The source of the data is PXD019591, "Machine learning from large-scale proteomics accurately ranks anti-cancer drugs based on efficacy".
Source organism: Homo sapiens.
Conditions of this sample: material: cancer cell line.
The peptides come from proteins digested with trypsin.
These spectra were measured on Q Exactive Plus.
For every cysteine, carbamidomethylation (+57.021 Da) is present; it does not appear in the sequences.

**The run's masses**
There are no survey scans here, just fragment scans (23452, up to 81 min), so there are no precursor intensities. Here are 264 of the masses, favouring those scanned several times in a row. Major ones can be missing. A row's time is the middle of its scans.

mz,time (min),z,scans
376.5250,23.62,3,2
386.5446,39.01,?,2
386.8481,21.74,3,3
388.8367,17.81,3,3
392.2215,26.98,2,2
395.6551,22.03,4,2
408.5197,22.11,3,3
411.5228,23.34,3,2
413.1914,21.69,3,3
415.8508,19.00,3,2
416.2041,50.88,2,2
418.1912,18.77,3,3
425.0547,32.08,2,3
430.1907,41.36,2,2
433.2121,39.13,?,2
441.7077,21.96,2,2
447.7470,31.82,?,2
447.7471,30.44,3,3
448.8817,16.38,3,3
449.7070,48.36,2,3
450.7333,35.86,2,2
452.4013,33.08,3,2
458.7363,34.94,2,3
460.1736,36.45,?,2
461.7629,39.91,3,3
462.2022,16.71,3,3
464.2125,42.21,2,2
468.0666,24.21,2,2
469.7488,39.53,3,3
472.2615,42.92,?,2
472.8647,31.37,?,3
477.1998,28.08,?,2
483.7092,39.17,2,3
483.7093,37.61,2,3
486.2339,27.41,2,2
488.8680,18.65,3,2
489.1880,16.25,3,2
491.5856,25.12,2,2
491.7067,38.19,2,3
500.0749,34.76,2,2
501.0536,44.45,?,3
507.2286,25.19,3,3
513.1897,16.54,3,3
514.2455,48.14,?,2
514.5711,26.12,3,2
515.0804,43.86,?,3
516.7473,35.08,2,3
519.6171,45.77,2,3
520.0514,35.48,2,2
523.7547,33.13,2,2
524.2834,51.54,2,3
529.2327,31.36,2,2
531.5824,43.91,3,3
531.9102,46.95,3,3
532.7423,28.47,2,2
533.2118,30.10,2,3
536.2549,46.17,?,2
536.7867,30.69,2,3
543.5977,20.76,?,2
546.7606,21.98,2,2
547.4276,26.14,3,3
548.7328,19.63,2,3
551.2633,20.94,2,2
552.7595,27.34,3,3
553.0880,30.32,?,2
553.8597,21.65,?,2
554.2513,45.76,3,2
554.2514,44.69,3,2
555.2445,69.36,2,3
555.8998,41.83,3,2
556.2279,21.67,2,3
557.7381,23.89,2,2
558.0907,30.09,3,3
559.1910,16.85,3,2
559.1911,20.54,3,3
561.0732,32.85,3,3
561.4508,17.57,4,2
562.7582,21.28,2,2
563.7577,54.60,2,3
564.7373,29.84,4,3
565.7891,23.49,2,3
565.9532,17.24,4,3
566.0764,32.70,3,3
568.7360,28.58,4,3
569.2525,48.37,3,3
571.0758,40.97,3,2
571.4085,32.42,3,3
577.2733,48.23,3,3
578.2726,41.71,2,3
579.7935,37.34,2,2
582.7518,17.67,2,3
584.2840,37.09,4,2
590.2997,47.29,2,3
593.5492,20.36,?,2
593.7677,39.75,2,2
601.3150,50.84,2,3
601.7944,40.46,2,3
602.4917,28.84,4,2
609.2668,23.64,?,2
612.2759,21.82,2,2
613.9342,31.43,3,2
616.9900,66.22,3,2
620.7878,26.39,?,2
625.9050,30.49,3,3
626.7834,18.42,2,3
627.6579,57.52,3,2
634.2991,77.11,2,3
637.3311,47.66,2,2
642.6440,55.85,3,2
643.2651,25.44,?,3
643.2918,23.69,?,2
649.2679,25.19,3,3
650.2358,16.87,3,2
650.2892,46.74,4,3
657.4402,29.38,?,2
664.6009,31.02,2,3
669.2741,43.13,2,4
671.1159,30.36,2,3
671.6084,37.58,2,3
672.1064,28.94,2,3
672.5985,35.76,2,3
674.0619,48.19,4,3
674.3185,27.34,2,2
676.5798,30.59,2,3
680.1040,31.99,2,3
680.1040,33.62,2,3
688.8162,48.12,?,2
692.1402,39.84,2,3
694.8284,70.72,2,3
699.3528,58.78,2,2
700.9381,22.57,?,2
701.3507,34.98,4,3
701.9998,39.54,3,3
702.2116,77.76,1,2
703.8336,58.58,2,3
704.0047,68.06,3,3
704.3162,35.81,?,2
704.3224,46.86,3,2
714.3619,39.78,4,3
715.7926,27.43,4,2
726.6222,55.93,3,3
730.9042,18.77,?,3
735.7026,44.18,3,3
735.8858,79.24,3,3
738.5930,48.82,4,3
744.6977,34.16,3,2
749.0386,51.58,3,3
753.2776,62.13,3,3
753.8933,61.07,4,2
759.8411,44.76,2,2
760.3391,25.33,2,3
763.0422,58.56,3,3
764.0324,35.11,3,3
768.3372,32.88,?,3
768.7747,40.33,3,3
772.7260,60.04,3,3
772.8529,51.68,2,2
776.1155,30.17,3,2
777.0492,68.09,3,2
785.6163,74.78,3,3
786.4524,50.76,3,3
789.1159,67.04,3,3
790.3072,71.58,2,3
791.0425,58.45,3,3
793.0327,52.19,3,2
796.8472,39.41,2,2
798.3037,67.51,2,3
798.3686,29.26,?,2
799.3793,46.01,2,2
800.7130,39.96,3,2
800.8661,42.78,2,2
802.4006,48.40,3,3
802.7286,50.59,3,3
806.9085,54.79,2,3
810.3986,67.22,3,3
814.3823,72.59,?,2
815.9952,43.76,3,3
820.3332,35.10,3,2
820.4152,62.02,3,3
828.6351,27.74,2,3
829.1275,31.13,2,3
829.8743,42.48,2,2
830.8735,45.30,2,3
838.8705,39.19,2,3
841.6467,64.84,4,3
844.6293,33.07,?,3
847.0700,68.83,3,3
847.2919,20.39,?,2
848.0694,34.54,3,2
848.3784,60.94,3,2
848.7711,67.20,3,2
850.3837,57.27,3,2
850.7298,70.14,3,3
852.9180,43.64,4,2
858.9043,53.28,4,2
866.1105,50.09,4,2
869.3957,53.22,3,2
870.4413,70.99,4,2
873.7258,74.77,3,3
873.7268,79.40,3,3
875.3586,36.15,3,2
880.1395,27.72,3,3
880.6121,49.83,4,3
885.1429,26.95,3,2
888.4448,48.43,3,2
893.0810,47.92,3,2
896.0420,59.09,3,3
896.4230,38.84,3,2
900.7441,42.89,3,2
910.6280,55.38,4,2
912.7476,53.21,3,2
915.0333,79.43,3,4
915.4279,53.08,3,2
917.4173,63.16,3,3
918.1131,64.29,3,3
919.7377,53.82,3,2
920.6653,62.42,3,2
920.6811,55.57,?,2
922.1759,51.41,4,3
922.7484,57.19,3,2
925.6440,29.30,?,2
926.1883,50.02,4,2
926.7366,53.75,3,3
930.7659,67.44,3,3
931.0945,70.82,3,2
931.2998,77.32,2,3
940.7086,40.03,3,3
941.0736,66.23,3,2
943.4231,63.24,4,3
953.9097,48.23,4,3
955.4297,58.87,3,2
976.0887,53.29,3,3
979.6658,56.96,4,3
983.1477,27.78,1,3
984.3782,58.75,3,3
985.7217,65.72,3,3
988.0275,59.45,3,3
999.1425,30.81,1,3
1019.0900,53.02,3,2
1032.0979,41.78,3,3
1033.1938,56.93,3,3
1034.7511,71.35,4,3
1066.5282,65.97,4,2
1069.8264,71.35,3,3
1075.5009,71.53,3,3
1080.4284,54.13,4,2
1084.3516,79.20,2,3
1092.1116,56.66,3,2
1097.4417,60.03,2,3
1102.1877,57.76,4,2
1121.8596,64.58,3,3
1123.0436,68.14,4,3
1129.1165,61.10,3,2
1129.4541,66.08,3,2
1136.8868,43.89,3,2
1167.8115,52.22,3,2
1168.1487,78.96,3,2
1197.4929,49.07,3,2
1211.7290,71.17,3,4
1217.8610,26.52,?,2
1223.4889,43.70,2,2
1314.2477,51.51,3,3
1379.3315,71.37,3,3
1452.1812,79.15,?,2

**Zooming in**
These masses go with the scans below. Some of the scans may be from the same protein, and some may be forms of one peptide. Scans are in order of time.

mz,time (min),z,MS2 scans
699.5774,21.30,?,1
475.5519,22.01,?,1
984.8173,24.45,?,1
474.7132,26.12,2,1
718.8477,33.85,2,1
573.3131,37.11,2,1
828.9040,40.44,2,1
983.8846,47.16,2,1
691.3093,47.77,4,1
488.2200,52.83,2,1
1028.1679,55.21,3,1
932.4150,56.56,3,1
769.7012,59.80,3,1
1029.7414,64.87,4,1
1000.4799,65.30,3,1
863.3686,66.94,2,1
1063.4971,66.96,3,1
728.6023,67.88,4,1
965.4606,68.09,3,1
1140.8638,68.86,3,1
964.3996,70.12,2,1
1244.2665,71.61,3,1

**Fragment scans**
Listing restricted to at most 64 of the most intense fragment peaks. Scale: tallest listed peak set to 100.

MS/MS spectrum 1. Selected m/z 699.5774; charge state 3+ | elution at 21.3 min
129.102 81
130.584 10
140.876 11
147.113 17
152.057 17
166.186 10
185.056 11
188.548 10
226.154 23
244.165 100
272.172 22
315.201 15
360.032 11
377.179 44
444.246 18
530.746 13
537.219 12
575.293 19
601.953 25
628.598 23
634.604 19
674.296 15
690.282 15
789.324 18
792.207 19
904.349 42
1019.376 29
Rank 1: KKQDS[Phospho]S[Phospho]DEDDDDDEAPK
Confidence: 99%
Other candidates: none found
Source protein: Chromodomain-helicase-DNA-binding protein 2 (CHD2, O14647)
Marked peaks:
129.102  b2 2+
147.113  y1
226.154  y2-H2O
244.165  y2
315.201  y3
444.246  y4
674.296  y6
789.324  y7
904.349  y8
1019.376  y9

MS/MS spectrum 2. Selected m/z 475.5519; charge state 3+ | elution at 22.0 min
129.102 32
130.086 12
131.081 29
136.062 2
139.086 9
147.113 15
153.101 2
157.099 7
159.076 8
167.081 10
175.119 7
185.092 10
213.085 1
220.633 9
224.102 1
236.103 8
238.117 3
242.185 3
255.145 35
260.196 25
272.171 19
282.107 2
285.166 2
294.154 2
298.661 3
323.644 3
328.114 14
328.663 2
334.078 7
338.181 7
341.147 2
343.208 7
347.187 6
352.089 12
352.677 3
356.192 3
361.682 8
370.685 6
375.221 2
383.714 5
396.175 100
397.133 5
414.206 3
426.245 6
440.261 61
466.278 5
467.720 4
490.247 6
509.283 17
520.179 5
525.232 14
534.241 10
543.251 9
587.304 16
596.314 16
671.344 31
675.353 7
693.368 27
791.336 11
Rank 1: QREEKS[Phospho]PDDLK
Confidence: 99%
Other candidates: none found
Source protein: M-phase phosphoprotein 8 (MPHOSPH8, Q99549)
Marked peaks:
129.102  y1-H2O
130.086  y1-NH3
147.113  y1
242.185  y2-H2O
260.196  y2
285.166  b2
294.154  y5 2+
328.114  PDD internal
328.663  y6-H3PO4 2+
370.685  b6-H3PO4 2+
375.221  y3
414.206  b3
490.247  y4
525.232  b4-H2O
534.241  b9-H3PO4 2+
543.251  b4
587.304  y5
671.344  b5

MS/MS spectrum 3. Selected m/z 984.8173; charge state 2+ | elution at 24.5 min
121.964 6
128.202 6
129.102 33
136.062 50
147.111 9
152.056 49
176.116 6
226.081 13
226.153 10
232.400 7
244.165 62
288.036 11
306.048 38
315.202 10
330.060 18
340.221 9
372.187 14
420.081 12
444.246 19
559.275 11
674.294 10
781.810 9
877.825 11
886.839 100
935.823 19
Against scan 1, this peptide measures about 128.09 Da lighter. The peaks in common include that scan's y1, y2, y3, y4 and y6.
Rank 1: KQDS[Phospho]S[Phospho]DEDDDDDEAPK
Confidence: 90%
Other candidates: none found
Source protein: Chromodomain-helicase-DNA-binding protein 2 (CHD2, O14647)
Marked peaks:
129.102  y1-H2O
147.111  y1
226.153  y2-H2O
244.165  y2
315.202  y3
372.187  b3
444.246  y4
559.275  y5
674.294  y6
935.823  parent-H3PO4 2+

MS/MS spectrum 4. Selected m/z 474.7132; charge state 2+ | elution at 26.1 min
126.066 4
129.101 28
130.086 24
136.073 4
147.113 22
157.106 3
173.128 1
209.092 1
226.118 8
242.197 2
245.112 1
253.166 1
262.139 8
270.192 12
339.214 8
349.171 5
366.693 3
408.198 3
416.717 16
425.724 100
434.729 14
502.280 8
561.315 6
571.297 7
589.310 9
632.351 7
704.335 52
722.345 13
Rank 1: RLS[Phospho]YSDK
Confidence: 98%
Other candidates: none found
Source protein: Protein kinase C delta type (PRKCD, Q05655)
Marked peaks:
129.101  y1-H2O
130.086  y1-NH3
136.073  immonium Y
147.113  y1
242.197  a2
245.112  y2-NH3
253.166  b2-NH3
262.139  y2
270.192  b2
339.214  b3-H3PO4
349.171  y3
425.724  parent-H3PO4 2+
502.280  b4-H3PO4
589.310  b5-H3PO4
704.335  b6-H3PO4

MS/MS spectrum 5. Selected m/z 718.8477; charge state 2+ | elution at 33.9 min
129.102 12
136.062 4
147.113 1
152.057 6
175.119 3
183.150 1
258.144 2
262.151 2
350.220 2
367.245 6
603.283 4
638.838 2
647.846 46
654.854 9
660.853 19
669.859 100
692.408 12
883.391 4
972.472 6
Rank 1: PLRPLDTS[Phospho]QSSR
Confidence: 35%
Other candidates: PLRPLDTSQS[Phospho]SR, 30%; PLRPLDT[Phospho]SQSSR, 25%
Source protein: E3 ubiquitin-protein ligase CBL (CBL, P22681)
Marked peaks for the first candidate:
175.119  y1
183.150  a2
262.151  y2
350.220  b3-NH3
367.245  b3
669.859  parent-H3PO4 2+
692.408  b6
972.472  y9-H3PO4

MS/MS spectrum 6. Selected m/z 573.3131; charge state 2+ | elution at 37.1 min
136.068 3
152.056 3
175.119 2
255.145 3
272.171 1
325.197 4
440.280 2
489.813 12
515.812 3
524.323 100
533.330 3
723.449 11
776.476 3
Rank 1: S[Phospho]VRPGVVVPR
Confidence: 99%
Other candidates: none found
Source protein: Ankyrin repeat domain-containing protein 33B (ANKRD33B, A6NCL7)
Marked peaks:
175.119  y1
255.145  y2-NH3
272.171  y2
325.197  b3-H3PO4
440.280  y8 2+
489.813  y9 2+
524.323  parent-H3PO4 2+
723.449  y7
776.476  b8-H3PO4

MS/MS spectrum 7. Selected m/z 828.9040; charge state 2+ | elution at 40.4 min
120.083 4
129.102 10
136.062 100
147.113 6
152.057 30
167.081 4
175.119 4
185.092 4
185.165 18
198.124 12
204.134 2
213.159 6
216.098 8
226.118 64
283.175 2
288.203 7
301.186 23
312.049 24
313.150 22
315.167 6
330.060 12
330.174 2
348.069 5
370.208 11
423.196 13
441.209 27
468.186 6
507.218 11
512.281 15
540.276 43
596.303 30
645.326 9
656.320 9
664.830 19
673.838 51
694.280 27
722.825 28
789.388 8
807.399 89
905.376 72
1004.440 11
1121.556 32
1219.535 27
Rank 1: IVPQSQVPNPES[Phospho]PGK
Confidence: 99%
Other candidates: none found
Source protein: YEATS domain-containing protein 2 (YEATS2, Q9ULM3)
Marked peaks:
129.102  y1-H2O
147.113  y1
185.165  a2
198.124  PQ-CO internal
204.134  y2
213.159  b2
216.098  QS internal
226.118  PQ internal
283.175  y3-H2O
301.186  y3
313.150  PQS internal
315.167  SQV internal
370.208  y4-H3PO4
441.209  PQSQ internal
468.186  y4
540.276  PQSQV internal
596.303  y6-H3PO4
673.838  y13-H3PO4 2+
694.280  y6
722.825  y13 2+
807.399  y8-H3PO4
905.376  y8
1004.440  y9
1121.556  y11-H3PO4
1219.535  y11

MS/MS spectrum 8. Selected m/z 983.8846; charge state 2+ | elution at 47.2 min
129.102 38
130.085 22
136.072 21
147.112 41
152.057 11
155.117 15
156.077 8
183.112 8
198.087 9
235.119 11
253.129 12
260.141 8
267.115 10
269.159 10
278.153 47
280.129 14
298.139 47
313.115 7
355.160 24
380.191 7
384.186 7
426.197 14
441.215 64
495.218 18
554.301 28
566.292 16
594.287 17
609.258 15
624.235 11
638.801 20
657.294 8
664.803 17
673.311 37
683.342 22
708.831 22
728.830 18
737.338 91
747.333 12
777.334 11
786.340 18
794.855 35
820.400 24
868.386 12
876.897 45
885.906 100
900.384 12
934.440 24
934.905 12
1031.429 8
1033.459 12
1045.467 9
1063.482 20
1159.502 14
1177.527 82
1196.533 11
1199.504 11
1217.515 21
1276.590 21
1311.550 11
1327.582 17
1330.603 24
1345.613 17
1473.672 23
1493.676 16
Rank 1: S[Phospho]LDGAS[Phospho]VNENHEIYMK
Confidence: 99%
Other candidates: none found
Source protein: Isoform 2 of Band 4.1-like protein 3 (EPB41L3, Q9Y2J2-2) (or a close relative)
Marked peaks:
129.102  y1-H2O
130.085  y1-NH3
147.112  y1
183.112  b2-H3PO4
260.141  y2-H2O
278.153  y2
298.139  b3-H3PO4
355.160  b4-H3PO4
380.191  HEI internal
426.197  b5-H3PO4
441.215  y3
554.301  y4
638.801  y10 2+
673.311  y11-H3PO4 2+
683.342  y5
708.831  y12-H3PO4 2+
737.338  y13-H3PO4 2+
794.855  y14-H3PO4 2+
820.400  y6
900.384  y15 2+
934.440  y7
1045.467  y8-H2O
1063.482  y8
1177.527  y9
1276.590  y10
1345.613  y11-H3PO4
1473.672  y13-H3PO4

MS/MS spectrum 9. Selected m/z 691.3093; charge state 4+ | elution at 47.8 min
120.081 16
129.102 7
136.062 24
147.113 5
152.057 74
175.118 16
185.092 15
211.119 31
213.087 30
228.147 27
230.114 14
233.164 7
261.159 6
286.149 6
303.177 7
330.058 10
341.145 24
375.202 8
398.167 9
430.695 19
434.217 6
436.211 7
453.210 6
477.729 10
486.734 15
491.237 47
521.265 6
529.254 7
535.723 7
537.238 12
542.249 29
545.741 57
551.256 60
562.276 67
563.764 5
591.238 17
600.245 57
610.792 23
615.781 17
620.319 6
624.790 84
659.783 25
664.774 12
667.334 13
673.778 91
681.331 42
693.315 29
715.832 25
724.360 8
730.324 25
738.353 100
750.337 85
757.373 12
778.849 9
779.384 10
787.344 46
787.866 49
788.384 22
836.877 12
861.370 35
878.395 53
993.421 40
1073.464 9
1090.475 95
Rank 1: ARPPS[Phospho]EHNTEFLNVPDQGMAGMQR
Confidence: 95%
Other candidates: none found
Source protein: Unconventional myosin-If (MYO1F, O00160)
Marked peaks:
120.081  immonium F
175.118  y1
185.092  PD-CO internal
211.119  b2-NH3
213.087  PD internal
228.147  b2
233.164  FL-CO internal
261.159  FL internal
286.149  y2-NH3
303.177  y2
341.145  PDQ internal
375.202  FLN internal
398.167  PDQG internal
434.217  y3
436.211  b8-H3PO4 2+
486.734  b9-H3PO4 2+
491.237  y4
535.723  b9 2+
545.741  y10 2+
551.256  b10-H3PO4 2+
562.276  y5
591.238  b10-H2O 2+
600.245  b10 2+
620.319  b6-H3PO4
624.790  b11-H3PO4 2+
664.774  b11-H2O 2+
673.778  b11 2+
681.331  b12-H3PO4 2+
693.315  y6
730.324  b12 2+
738.353  b13-H3PO4 2+
750.337  y7
757.373  b7-H3PO4
787.344  b13 2+
836.877  b14 2+
861.370  y8-NH3
878.395  y8
993.421  y9
1090.475  y10

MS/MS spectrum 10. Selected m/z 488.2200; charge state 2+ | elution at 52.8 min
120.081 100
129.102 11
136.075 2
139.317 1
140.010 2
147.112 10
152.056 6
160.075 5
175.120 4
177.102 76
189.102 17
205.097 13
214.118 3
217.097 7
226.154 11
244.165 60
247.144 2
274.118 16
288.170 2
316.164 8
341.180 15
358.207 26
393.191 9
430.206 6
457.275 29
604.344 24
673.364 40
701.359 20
Rank 1: GFS[Phospho]FVNPK
Confidence: 99%
Other candidates: none found
Source protein: Protein kinase C delta type (PRKCD, Q05655)
Marked peaks:
120.081  immonium F
129.102  y1-H2O
147.112  y1
177.102  a2
205.097  b2
214.118  VN internal
226.154  y2-H2O
244.165  y2
247.144  FV internal
274.118  b3-H3PO4
341.180  y3-NH3
358.207  y3
457.275  y4
604.344  y5
673.364  y6-H3PO4

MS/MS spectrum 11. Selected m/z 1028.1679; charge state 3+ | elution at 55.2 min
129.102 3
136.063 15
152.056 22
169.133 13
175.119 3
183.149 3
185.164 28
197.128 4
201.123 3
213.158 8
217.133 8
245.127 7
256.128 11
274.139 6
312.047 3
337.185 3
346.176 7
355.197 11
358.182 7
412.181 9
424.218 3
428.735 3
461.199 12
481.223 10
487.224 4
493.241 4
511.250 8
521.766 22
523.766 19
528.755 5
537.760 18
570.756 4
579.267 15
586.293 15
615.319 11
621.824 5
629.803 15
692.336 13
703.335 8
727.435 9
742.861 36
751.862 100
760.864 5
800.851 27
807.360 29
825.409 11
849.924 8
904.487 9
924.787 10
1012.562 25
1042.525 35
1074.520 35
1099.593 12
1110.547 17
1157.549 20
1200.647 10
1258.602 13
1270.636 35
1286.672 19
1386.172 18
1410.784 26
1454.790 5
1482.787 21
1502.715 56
Rank 1: unassigned

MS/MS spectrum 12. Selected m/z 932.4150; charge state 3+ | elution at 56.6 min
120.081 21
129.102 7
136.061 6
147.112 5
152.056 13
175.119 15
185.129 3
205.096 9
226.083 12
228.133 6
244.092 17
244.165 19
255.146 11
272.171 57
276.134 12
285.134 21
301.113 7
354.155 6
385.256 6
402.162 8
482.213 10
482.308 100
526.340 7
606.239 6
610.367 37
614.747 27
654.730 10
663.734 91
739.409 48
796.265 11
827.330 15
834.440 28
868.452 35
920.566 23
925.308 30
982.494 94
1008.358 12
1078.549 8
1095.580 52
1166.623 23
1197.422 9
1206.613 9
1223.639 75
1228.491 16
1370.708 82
Rank 1: HFS[Phospho]QSEETGNEVFGALNEEQPLPR
Confidence: 60%
Other candidates: HFSQS[Phospho]EETGNEVFGALNEEQPLPR, 40%
Source protein: Ral GTPase-activating protein subunit alpha-1 (RALGAPA1, Q6GYQ0)
Marked peaks for the first candidate:
120.081  immonium F
175.119  y1
185.129  AL internal
205.096  FG internal
226.083  NE-H2O internal
228.133  LN internal
244.092  NE internal
255.146  y2-NH3
272.171  y2
276.134  FGA internal
285.134  b2
301.113  GNE internal
354.155  b3-H3PO4
385.256  y3
402.162  ETGN internal
482.213  b4-H3PO4
482.308  y4
610.367  y5
614.747  b11-H3PO4 2+
654.730  b11-H2O 2+
663.734  b11 2+
739.409  y6
796.265  b6
827.330  b7-H3PO4
868.452  y7
925.308  b7
982.494  y8
1078.549  y9-NH3
1095.580  y9
1166.623  y10
1197.422  b10
1206.613  y11-NH3
1223.639  y11
1228.491  b11-H3PO4
1370.708  y12

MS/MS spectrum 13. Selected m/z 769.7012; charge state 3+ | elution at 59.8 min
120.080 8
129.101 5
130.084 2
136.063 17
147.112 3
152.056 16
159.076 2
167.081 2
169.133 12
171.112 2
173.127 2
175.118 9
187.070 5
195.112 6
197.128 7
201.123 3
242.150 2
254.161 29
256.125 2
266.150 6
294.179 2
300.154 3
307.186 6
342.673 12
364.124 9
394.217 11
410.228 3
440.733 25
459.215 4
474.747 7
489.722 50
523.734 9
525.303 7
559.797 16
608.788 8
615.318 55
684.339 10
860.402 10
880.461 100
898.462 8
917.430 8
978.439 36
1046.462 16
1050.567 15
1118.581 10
Rank 1: RPAS[Phospho]PSALGELGLPVS[Phospho]PGSAQR
Confidence: 85%
Other candidates: RPASPS[Phospho]ALGELGLPVS[Phospho]PGSAQR, 10%
Source protein: Undifferentiated embryonic cell transcription factor 1 (UTF1, Q5T230)
Marked peaks for the first candidate:
159.076  SA internal
169.133  PV-CO internal
171.112  LG internal
175.118  y1
187.070  GE internal
197.128  PV internal
242.150  ALG internal
254.161  b2
300.154  LGE internal
307.186  b3-H2O
342.673  y7-H3PO4 2+
364.124  PVS[Phospho] internal
394.217  b4-H3PO4
410.228  b9-H3PO4 2+
440.733  y9-H3PO4 2+
459.215  b9 2+
474.747  b10-H3PO4 2+
489.722  y9 2+
523.734  b10 2+
559.797  b12-H3PO4 2+
608.788  b12 2+
615.318  y6
684.339  y7-H3PO4
860.402  b8
880.461  y9-H3PO4
917.430  b9
978.439  y9
1046.462  b10
1050.567  y11-H3PO4

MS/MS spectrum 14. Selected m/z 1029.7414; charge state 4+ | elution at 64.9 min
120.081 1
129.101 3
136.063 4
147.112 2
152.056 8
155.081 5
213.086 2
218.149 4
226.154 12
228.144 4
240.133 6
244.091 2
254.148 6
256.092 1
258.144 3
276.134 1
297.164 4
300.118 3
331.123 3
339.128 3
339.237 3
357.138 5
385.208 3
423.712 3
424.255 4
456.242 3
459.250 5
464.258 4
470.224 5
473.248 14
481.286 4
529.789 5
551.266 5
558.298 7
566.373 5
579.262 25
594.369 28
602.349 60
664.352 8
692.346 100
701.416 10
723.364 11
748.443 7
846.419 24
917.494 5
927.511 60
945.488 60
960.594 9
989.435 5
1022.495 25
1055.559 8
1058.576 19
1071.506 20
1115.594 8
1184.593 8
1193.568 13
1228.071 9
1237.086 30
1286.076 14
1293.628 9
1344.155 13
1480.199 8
Rank 1: RAS[Phospho]AILPGVLGSETLSNEVFQES[Phospho]EEEKQPEVPSSLAK
Confidence: 90%
Other candidates: RAS[Phospho]AILPGVLGSETLS[Phospho]NEVFQESEEEKQPEVPSSLAK, 5%
Source protein: Protein Niban 1 (NIBAN1, Q9BZQ8)
Marked peaks for the first candidate:
120.081  immonium F
129.101  y1-H2O
147.112  y1
155.081  PG internal
218.149  y2
228.144  b2
240.133  EK-H2O internal
244.091  NE internal
254.148  PGV internal
258.144  EK internal
276.134  FQ internal
297.164  b3-H3PO4
331.123  SNE internal
385.208  PSSL internal
423.712  b8 2+
424.255  b9-H3PO4 2+
456.242  PSSLA internal
464.258  y9 2+
473.248  b9 2+
481.286  b5-H3PO4
529.789  b10 2+
551.266  a5
558.298  b11 2+
579.262  b5
594.369  b6-H3PO4
602.349  y6
664.352  a6
692.346  b6
701.416  y7
748.443  b8-H3PO4
846.419  b8
917.494  a9
927.511  y9
945.488  b9
960.594  b10-H3PO4
989.435  y17-NH3 2+
1022.495  y18-H3PO4 2+
1055.559  y10
1058.576  b10
1115.594  b11
1193.568  y21-H3PO4 2+
1237.086  y22-H3PO4 2+
1286.076  y22 2+
1293.628  y23-H3PO4 2+
1344.155  y24-H3PO4 2+

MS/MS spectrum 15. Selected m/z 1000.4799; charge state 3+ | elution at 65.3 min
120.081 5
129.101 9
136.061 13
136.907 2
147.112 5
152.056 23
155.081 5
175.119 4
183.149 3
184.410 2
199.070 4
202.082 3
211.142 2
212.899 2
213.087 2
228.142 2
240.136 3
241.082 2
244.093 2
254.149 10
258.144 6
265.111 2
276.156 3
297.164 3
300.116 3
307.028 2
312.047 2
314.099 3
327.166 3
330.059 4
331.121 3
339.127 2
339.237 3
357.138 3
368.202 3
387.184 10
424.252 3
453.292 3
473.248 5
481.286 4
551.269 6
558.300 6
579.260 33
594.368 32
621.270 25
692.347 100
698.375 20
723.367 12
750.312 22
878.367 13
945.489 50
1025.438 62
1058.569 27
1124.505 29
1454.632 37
Compared with scan 14, the neutral mass is about 1116.52 Da lighter. Shared peaks include that scan's b2, b5, b6, b9, b9 2+, b10, b11 2+ and y1.
Rank 1: RAS[Phospho]AILPGVLGSETLSNEVFQESEEEK
Confidence: 99%
Other candidates: none found
Source protein: Protein Niban 1 (NIBAN1, Q9BZQ8)
Marked peaks:
120.081  immonium F
129.101  y1-H2O
147.112  y1
155.081  PG internal
183.149  LP-CO internal
202.082  SN internal
211.142  LP internal
228.142  b2
244.093  NE internal
254.149  PGV internal
258.144  y2-H2O
276.156  y2
297.164  b3-H3PO4
331.121  SNE internal
368.202  b4-H3PO4
387.184  y3-H2O
424.252  PGVLG internal
473.248  b9 2+
481.286  b5-H3PO4
551.269  a5
558.300  b11 2+
579.260  b5
594.368  b6-H3PO4
621.270  y5
692.347  b6
750.312  y6
878.367  y7
945.489  b9
1025.438  y8
1058.569  b10
1124.505  y9
1454.632  y12

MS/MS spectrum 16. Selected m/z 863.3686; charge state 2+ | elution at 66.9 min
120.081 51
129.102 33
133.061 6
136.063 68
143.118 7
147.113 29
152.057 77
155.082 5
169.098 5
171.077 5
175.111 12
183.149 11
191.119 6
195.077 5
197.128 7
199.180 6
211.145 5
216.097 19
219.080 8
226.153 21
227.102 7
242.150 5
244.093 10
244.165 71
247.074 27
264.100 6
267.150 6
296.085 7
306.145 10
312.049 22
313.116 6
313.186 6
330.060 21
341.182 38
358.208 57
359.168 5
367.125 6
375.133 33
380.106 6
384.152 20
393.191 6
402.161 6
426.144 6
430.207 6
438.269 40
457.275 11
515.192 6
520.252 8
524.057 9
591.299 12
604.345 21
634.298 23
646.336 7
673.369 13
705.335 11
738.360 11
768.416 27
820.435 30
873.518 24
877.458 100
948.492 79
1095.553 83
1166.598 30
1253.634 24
Against scan 10, the neutral mass is about 750.30 Da heavier. Recurring here: that scan's y1, y2, y3, y4 and y5.
Rank 1: MDQSAFAGFS[Phospho]FVNPK
Confidence: 99%
Other candidates: none found
Source protein: Protein kinase C delta type (PRKCD, Q05655)
Marked peaks:
120.081  immonium F
129.102  y1-H2O
147.113  y1
216.097  QS internal
219.080  a2
226.153  y2-H2O
244.093  DQ internal
244.165  y2
247.074  b2
306.145  SAF internal
341.182  y3-NH3
358.208  y3
375.133  b3
402.161  DQSA internal
457.275  y4
515.192  b5-H2O
604.345  y5
673.369  y6-H3PO4
820.435  y7-H3PO4
877.458  y8-H3PO4
948.492  y9-H3PO4
1095.553  y10-H3PO4
1166.598  y11-H3PO4
1253.634  y12-H3PO4

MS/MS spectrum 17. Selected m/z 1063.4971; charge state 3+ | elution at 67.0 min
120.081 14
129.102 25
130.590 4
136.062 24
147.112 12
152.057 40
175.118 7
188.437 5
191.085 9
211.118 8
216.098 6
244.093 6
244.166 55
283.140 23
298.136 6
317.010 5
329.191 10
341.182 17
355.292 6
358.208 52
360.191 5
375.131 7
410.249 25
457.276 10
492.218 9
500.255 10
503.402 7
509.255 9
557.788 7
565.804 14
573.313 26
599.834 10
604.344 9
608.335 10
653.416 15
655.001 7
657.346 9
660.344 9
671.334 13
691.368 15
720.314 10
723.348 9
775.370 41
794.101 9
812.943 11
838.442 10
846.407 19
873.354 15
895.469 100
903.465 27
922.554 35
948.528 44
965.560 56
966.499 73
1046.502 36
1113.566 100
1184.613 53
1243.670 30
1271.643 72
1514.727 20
Relative to scan 16, the neutral mass is about 1462.75 Da heavier. Shared peaks include scan 16's y1, y2, y3, y4 and y5.
Rank 1: ARLS[Phospho]YSDKNLIDSMDQSAFAGFSFVNPK
Confidence: 90%
Other candidates: ARLSYS[Phospho]DKNLIDSMDQSAFAGFSFVNPK, 5%
Source protein: Protein kinase C delta type (PRKCD, Q05655)
Marked peaks for the first candidate:
120.081  immonium F
129.102  y1-H2O
147.112  y1
211.118  b2-NH3
216.098  QS internal
244.093  DQ internal
244.166  y2
341.182  y3-NH3
358.208  y3
375.131  MDQ internal
410.249  b4-H3PO4
457.276  y4
492.218  b8-H2O 2+
509.255  b9-H3PO4 2+
565.804  b10-H3PO4 2+
573.313  b5-H3PO4
604.344  y5
660.344  b6-H3PO4
671.334  b11 2+
691.368  y6
775.370  b7-H3PO4
838.442  y7
846.407  b15-H3PO4 2+
873.354  b7
895.469  y8
903.465  b8-H3PO4
966.499  y9
1113.566  y10
1184.613  y11
1243.670  b11-H3PO4
1271.643  y12
1514.727  y14

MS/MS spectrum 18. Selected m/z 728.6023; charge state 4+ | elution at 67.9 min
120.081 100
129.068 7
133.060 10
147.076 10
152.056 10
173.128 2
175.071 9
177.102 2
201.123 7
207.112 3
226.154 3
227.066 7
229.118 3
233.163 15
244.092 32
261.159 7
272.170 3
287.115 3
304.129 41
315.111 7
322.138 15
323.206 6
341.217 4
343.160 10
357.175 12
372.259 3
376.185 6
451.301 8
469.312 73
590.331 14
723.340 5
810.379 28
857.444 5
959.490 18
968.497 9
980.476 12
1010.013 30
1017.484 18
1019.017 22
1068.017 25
Rank 1: SSFLDQVTGFLGEHGQLDGLSSS[Phospho]PPKK
Confidence: 70%
Other candidates: SSFLDQVTGFLGEHGQLDGLSS[Phospho]SPPKK, 15%; something else, 15%
Source protein: UBX domain-containing protein 7 (UBXN7, O94888)
Marked peaks for the first candidate:
120.081  immonium F
147.076  a2
173.128  VT-CO internal
175.071  b2
201.123  VT internal
226.154  PK internal
229.118  LD internal
233.163  FL-CO internal
244.092  DQ internal
261.159  FL internal
304.129  b3-H2O
322.138  b3
323.206  PPK internal
343.160  DQV internal
357.175  LDQ internal
372.259  y3
376.185  FLD internal
451.301  y4-H2O
469.312  y4
723.340  y6
810.379  y7
968.497  y19-H3PO4 2+
980.476  y9
1017.484  y19 2+
1019.017  y20-H3PO4 2+
1068.017  y20 2+

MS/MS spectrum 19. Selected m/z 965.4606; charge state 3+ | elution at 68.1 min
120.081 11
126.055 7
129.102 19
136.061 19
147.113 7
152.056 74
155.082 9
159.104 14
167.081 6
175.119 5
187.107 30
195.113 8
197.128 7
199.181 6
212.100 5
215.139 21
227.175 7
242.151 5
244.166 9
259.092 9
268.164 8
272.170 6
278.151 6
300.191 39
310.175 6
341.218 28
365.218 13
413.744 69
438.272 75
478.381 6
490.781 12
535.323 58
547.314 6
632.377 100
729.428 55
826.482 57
Rank 1: SVLLGVDLGSMDEEEEIAT[Phospho]PPPPPPPK
Confidence: 75%
Other candidates: SVLLGVDLGS[Phospho]MDEEEEIATPPPPPPPK, 15%
Source protein: Stress-induced-phosphoprotein 1 (STIP1, P31948)
Marked peaks for the first candidate:
129.102  y1-H2O
147.113  y1
187.107  b2
195.113  PP internal
199.181  LL-CO internal
227.175  LL internal
244.166  y2
259.092  EE internal
268.164  y5 2+
300.191  b3
341.218  y3
365.218  y7 2+
413.744  y8 2+
438.272  y4
490.781  y10-H3PO4 2+
535.323  y5
632.377  y6
729.428  y7
826.482  y8

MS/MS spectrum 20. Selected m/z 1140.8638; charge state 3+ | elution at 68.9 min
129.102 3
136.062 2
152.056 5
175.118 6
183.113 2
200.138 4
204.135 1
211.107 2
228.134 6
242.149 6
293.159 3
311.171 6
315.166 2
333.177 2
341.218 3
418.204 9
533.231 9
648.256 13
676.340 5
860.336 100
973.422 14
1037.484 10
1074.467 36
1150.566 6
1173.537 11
Rank 1: INSS[Phospho]PNVNTTASGVEDLNIIQVTIPDDDNER
Confidence: 70%
Other candidates: INSSPNVNTTAS[Phospho]GVEDLNIIQVTIPDDDNER, 10%; INSSPNVNT[Phospho]TASGVEDLNIIQVTIPDDDNER, 5%; INSSPNVNTT[Phospho]ASGVEDLNIIQVTIPDDDNER, 5%
Source protein: General transcription factor II-I (GTF2I, P78347)
Marked peaks for the first candidate:
175.118  y1
200.138  a2
211.107  b2-NH3
228.134  b2
242.149  IQ internal
311.171  PNV internal
315.166  b3
341.218  LNI internal
418.204  y3
533.231  y4
648.256  y5
860.336  y7
973.422  y8
1074.467  y9
1173.537  y10

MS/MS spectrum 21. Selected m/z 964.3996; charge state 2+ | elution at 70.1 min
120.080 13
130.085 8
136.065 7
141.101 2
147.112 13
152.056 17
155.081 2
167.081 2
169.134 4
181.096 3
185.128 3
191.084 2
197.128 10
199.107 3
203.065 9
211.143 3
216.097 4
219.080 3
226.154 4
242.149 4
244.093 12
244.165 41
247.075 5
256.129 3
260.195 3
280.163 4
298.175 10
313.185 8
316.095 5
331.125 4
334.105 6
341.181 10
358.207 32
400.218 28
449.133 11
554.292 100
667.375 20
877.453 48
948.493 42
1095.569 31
Against scan 16, the neutral mass is about 202.06 Da heavier. The peaks in common include that scan's y1, y2 and y3. Moved by the same mass: that scan's b2 to 449.133 (b4 here).
Rank 1: DSMDQSAFAGFS[Phospho]FVNPK
Confidence: 90%
Other candidates: none found
Source protein: Protein kinase C delta type (PRKCD, Q05655)
Marked peaks:
120.080  immonium F
130.085  y1-NH3
147.112  y1
191.084  SM-CO internal
203.065  b2
216.097  QS internal
219.080  SM internal
226.154  y2-H2O
244.093  DQ internal
244.165  y2
247.075  MD internal
316.095  b3-H2O
331.125  DQS internal
334.105  b3
341.181  y3-NH3
358.207  y3
449.133  b4
877.453  y8-H3PO4
948.493  y9-H3PO4

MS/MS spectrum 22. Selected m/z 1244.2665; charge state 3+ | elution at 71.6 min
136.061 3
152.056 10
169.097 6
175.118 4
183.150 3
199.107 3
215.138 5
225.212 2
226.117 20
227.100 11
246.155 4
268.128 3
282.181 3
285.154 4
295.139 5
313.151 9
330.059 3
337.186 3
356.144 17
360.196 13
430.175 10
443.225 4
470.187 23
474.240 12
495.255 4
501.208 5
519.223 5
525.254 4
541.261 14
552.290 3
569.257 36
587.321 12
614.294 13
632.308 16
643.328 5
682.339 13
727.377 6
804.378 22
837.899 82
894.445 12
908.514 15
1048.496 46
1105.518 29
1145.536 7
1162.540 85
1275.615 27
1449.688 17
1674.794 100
Rank 1: ASATGMIIMDGVEVPEENVLPGASSLGGPFGCLNNAR
Confidence: 90%
Other candidates: none found
Source protein: Glutaryl-CoA dehydrogenase, mitochondrial (GCDH, Q92947)
Marked peaks:
175.118  y1
199.107  PE-CO internal
226.117  PGA internal
227.100  PE internal
246.155  y2
313.151  b4-H2O
356.144  PEE internal
360.196  y3
470.187  PEEN internal
474.240  y4
501.208  b6-H2O
519.223  b6
569.257  PEENV internal
587.321  y5
614.294  b7-H2O
632.308  b7
682.339  PEENVL internal
727.377  b8-H2O
804.378  y7
837.899  y17 2+
894.445  y18 2+
1105.518  y10
1162.540  y11
1275.615  y12
1449.688  y14
1674.794  y17

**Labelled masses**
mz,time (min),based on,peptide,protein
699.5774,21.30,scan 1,KKQDS[Phospho]S[Phospho]DEDDDDDEAPK,CHD2
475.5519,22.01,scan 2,QREEKS[Phospho]PDDLK,MPHOSPH8
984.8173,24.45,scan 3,KQDS[Phospho]S[Phospho]DEDDDDDEAPK,CHD2
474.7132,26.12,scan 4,RLS[Phospho]YSDK,PRKCD
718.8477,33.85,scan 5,PLRPLDTS[Phospho]QSSR (site uncertain),CBL
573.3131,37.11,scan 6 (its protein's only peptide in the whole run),S[Phospho]VRPGVVVPR,ANKRD33B (rests on one peptide)
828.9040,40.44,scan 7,IVPQSQVPNPES[Phospho]PGK,YEATS2
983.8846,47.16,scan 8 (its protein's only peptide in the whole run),S[Phospho]LDGAS[Phospho]VNENHEIYMK,EPB41L3 (or a close relative) (rests on one peptide)
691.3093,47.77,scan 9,ARPPS[Phospho]EHNTEFLNVPDQGMAGMQR,MYO1F
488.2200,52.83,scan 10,GFS[Phospho]FVNPK,PRKCD
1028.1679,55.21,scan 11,no label,-
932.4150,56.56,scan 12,HFS[Phospho]QSEETGNEVFGALNEEQPLPR (site uncertain),RALGAPA1
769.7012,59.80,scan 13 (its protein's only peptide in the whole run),RPAS[Phospho]PSALGELGLPVS[Phospho]PGSAQR (site uncertain),UTF1 (rests on one peptide)
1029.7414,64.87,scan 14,RAS[Phospho]AILPGVLGSETLSNEVFQES[Phospho]EEEKQPEVPSSLAK (site uncertain),NIBAN1
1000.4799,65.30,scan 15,RAS[Phospho]AILPGVLGSETLSNEVFQESEEEK,NIBAN1
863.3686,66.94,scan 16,MDQSAFAGFS[Phospho]FVNPK,PRKCD
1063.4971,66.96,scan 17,ARLS[Phospho]YSDKNLIDSMDQSAFAGFSFVNPK (site uncertain),PRKCD
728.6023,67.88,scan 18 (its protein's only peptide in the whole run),SSFLDQVTGFLGEHGQLDGLSSS[Phospho]PPKK (site uncertain),UBXN7 (rests on one peptide)
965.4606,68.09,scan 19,SVLLGVDLGSMDEEEEIAT[Phospho]PPPPPPPK (site uncertain),STIP1
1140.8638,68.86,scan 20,INSS[Phospho]PNVNTTASGVEDLNIIQVTIPDDDNER (site uncertain),GTF2I
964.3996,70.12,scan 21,DSMDQSAFAGFS[Phospho]FVNPK,PRKCD
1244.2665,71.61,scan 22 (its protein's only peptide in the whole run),ASATGMIIMDGVEVPEENVLPGASSLGGPFGCLNNAR,GCDH (rests on one peptide)

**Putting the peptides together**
- Scans 1 and 3: 2 peptides of Chromodomain-helicase-DNA-binding protein 2 (CHD2, O14647). These scans cover residues 203-219 of its 1828 residues.
- Scans 4, 10, 16, 17 and 21: 5 peptides of Protein kinase C delta type (PRKCD, Q05655). These scans cover residues 642-669 of its 676 residues.
- Scans 14 and 15: 2 peptides of Protein Niban 1 (NIBAN1, Q9BZQ8). These scans cover residues 600-636 of its 928 residues.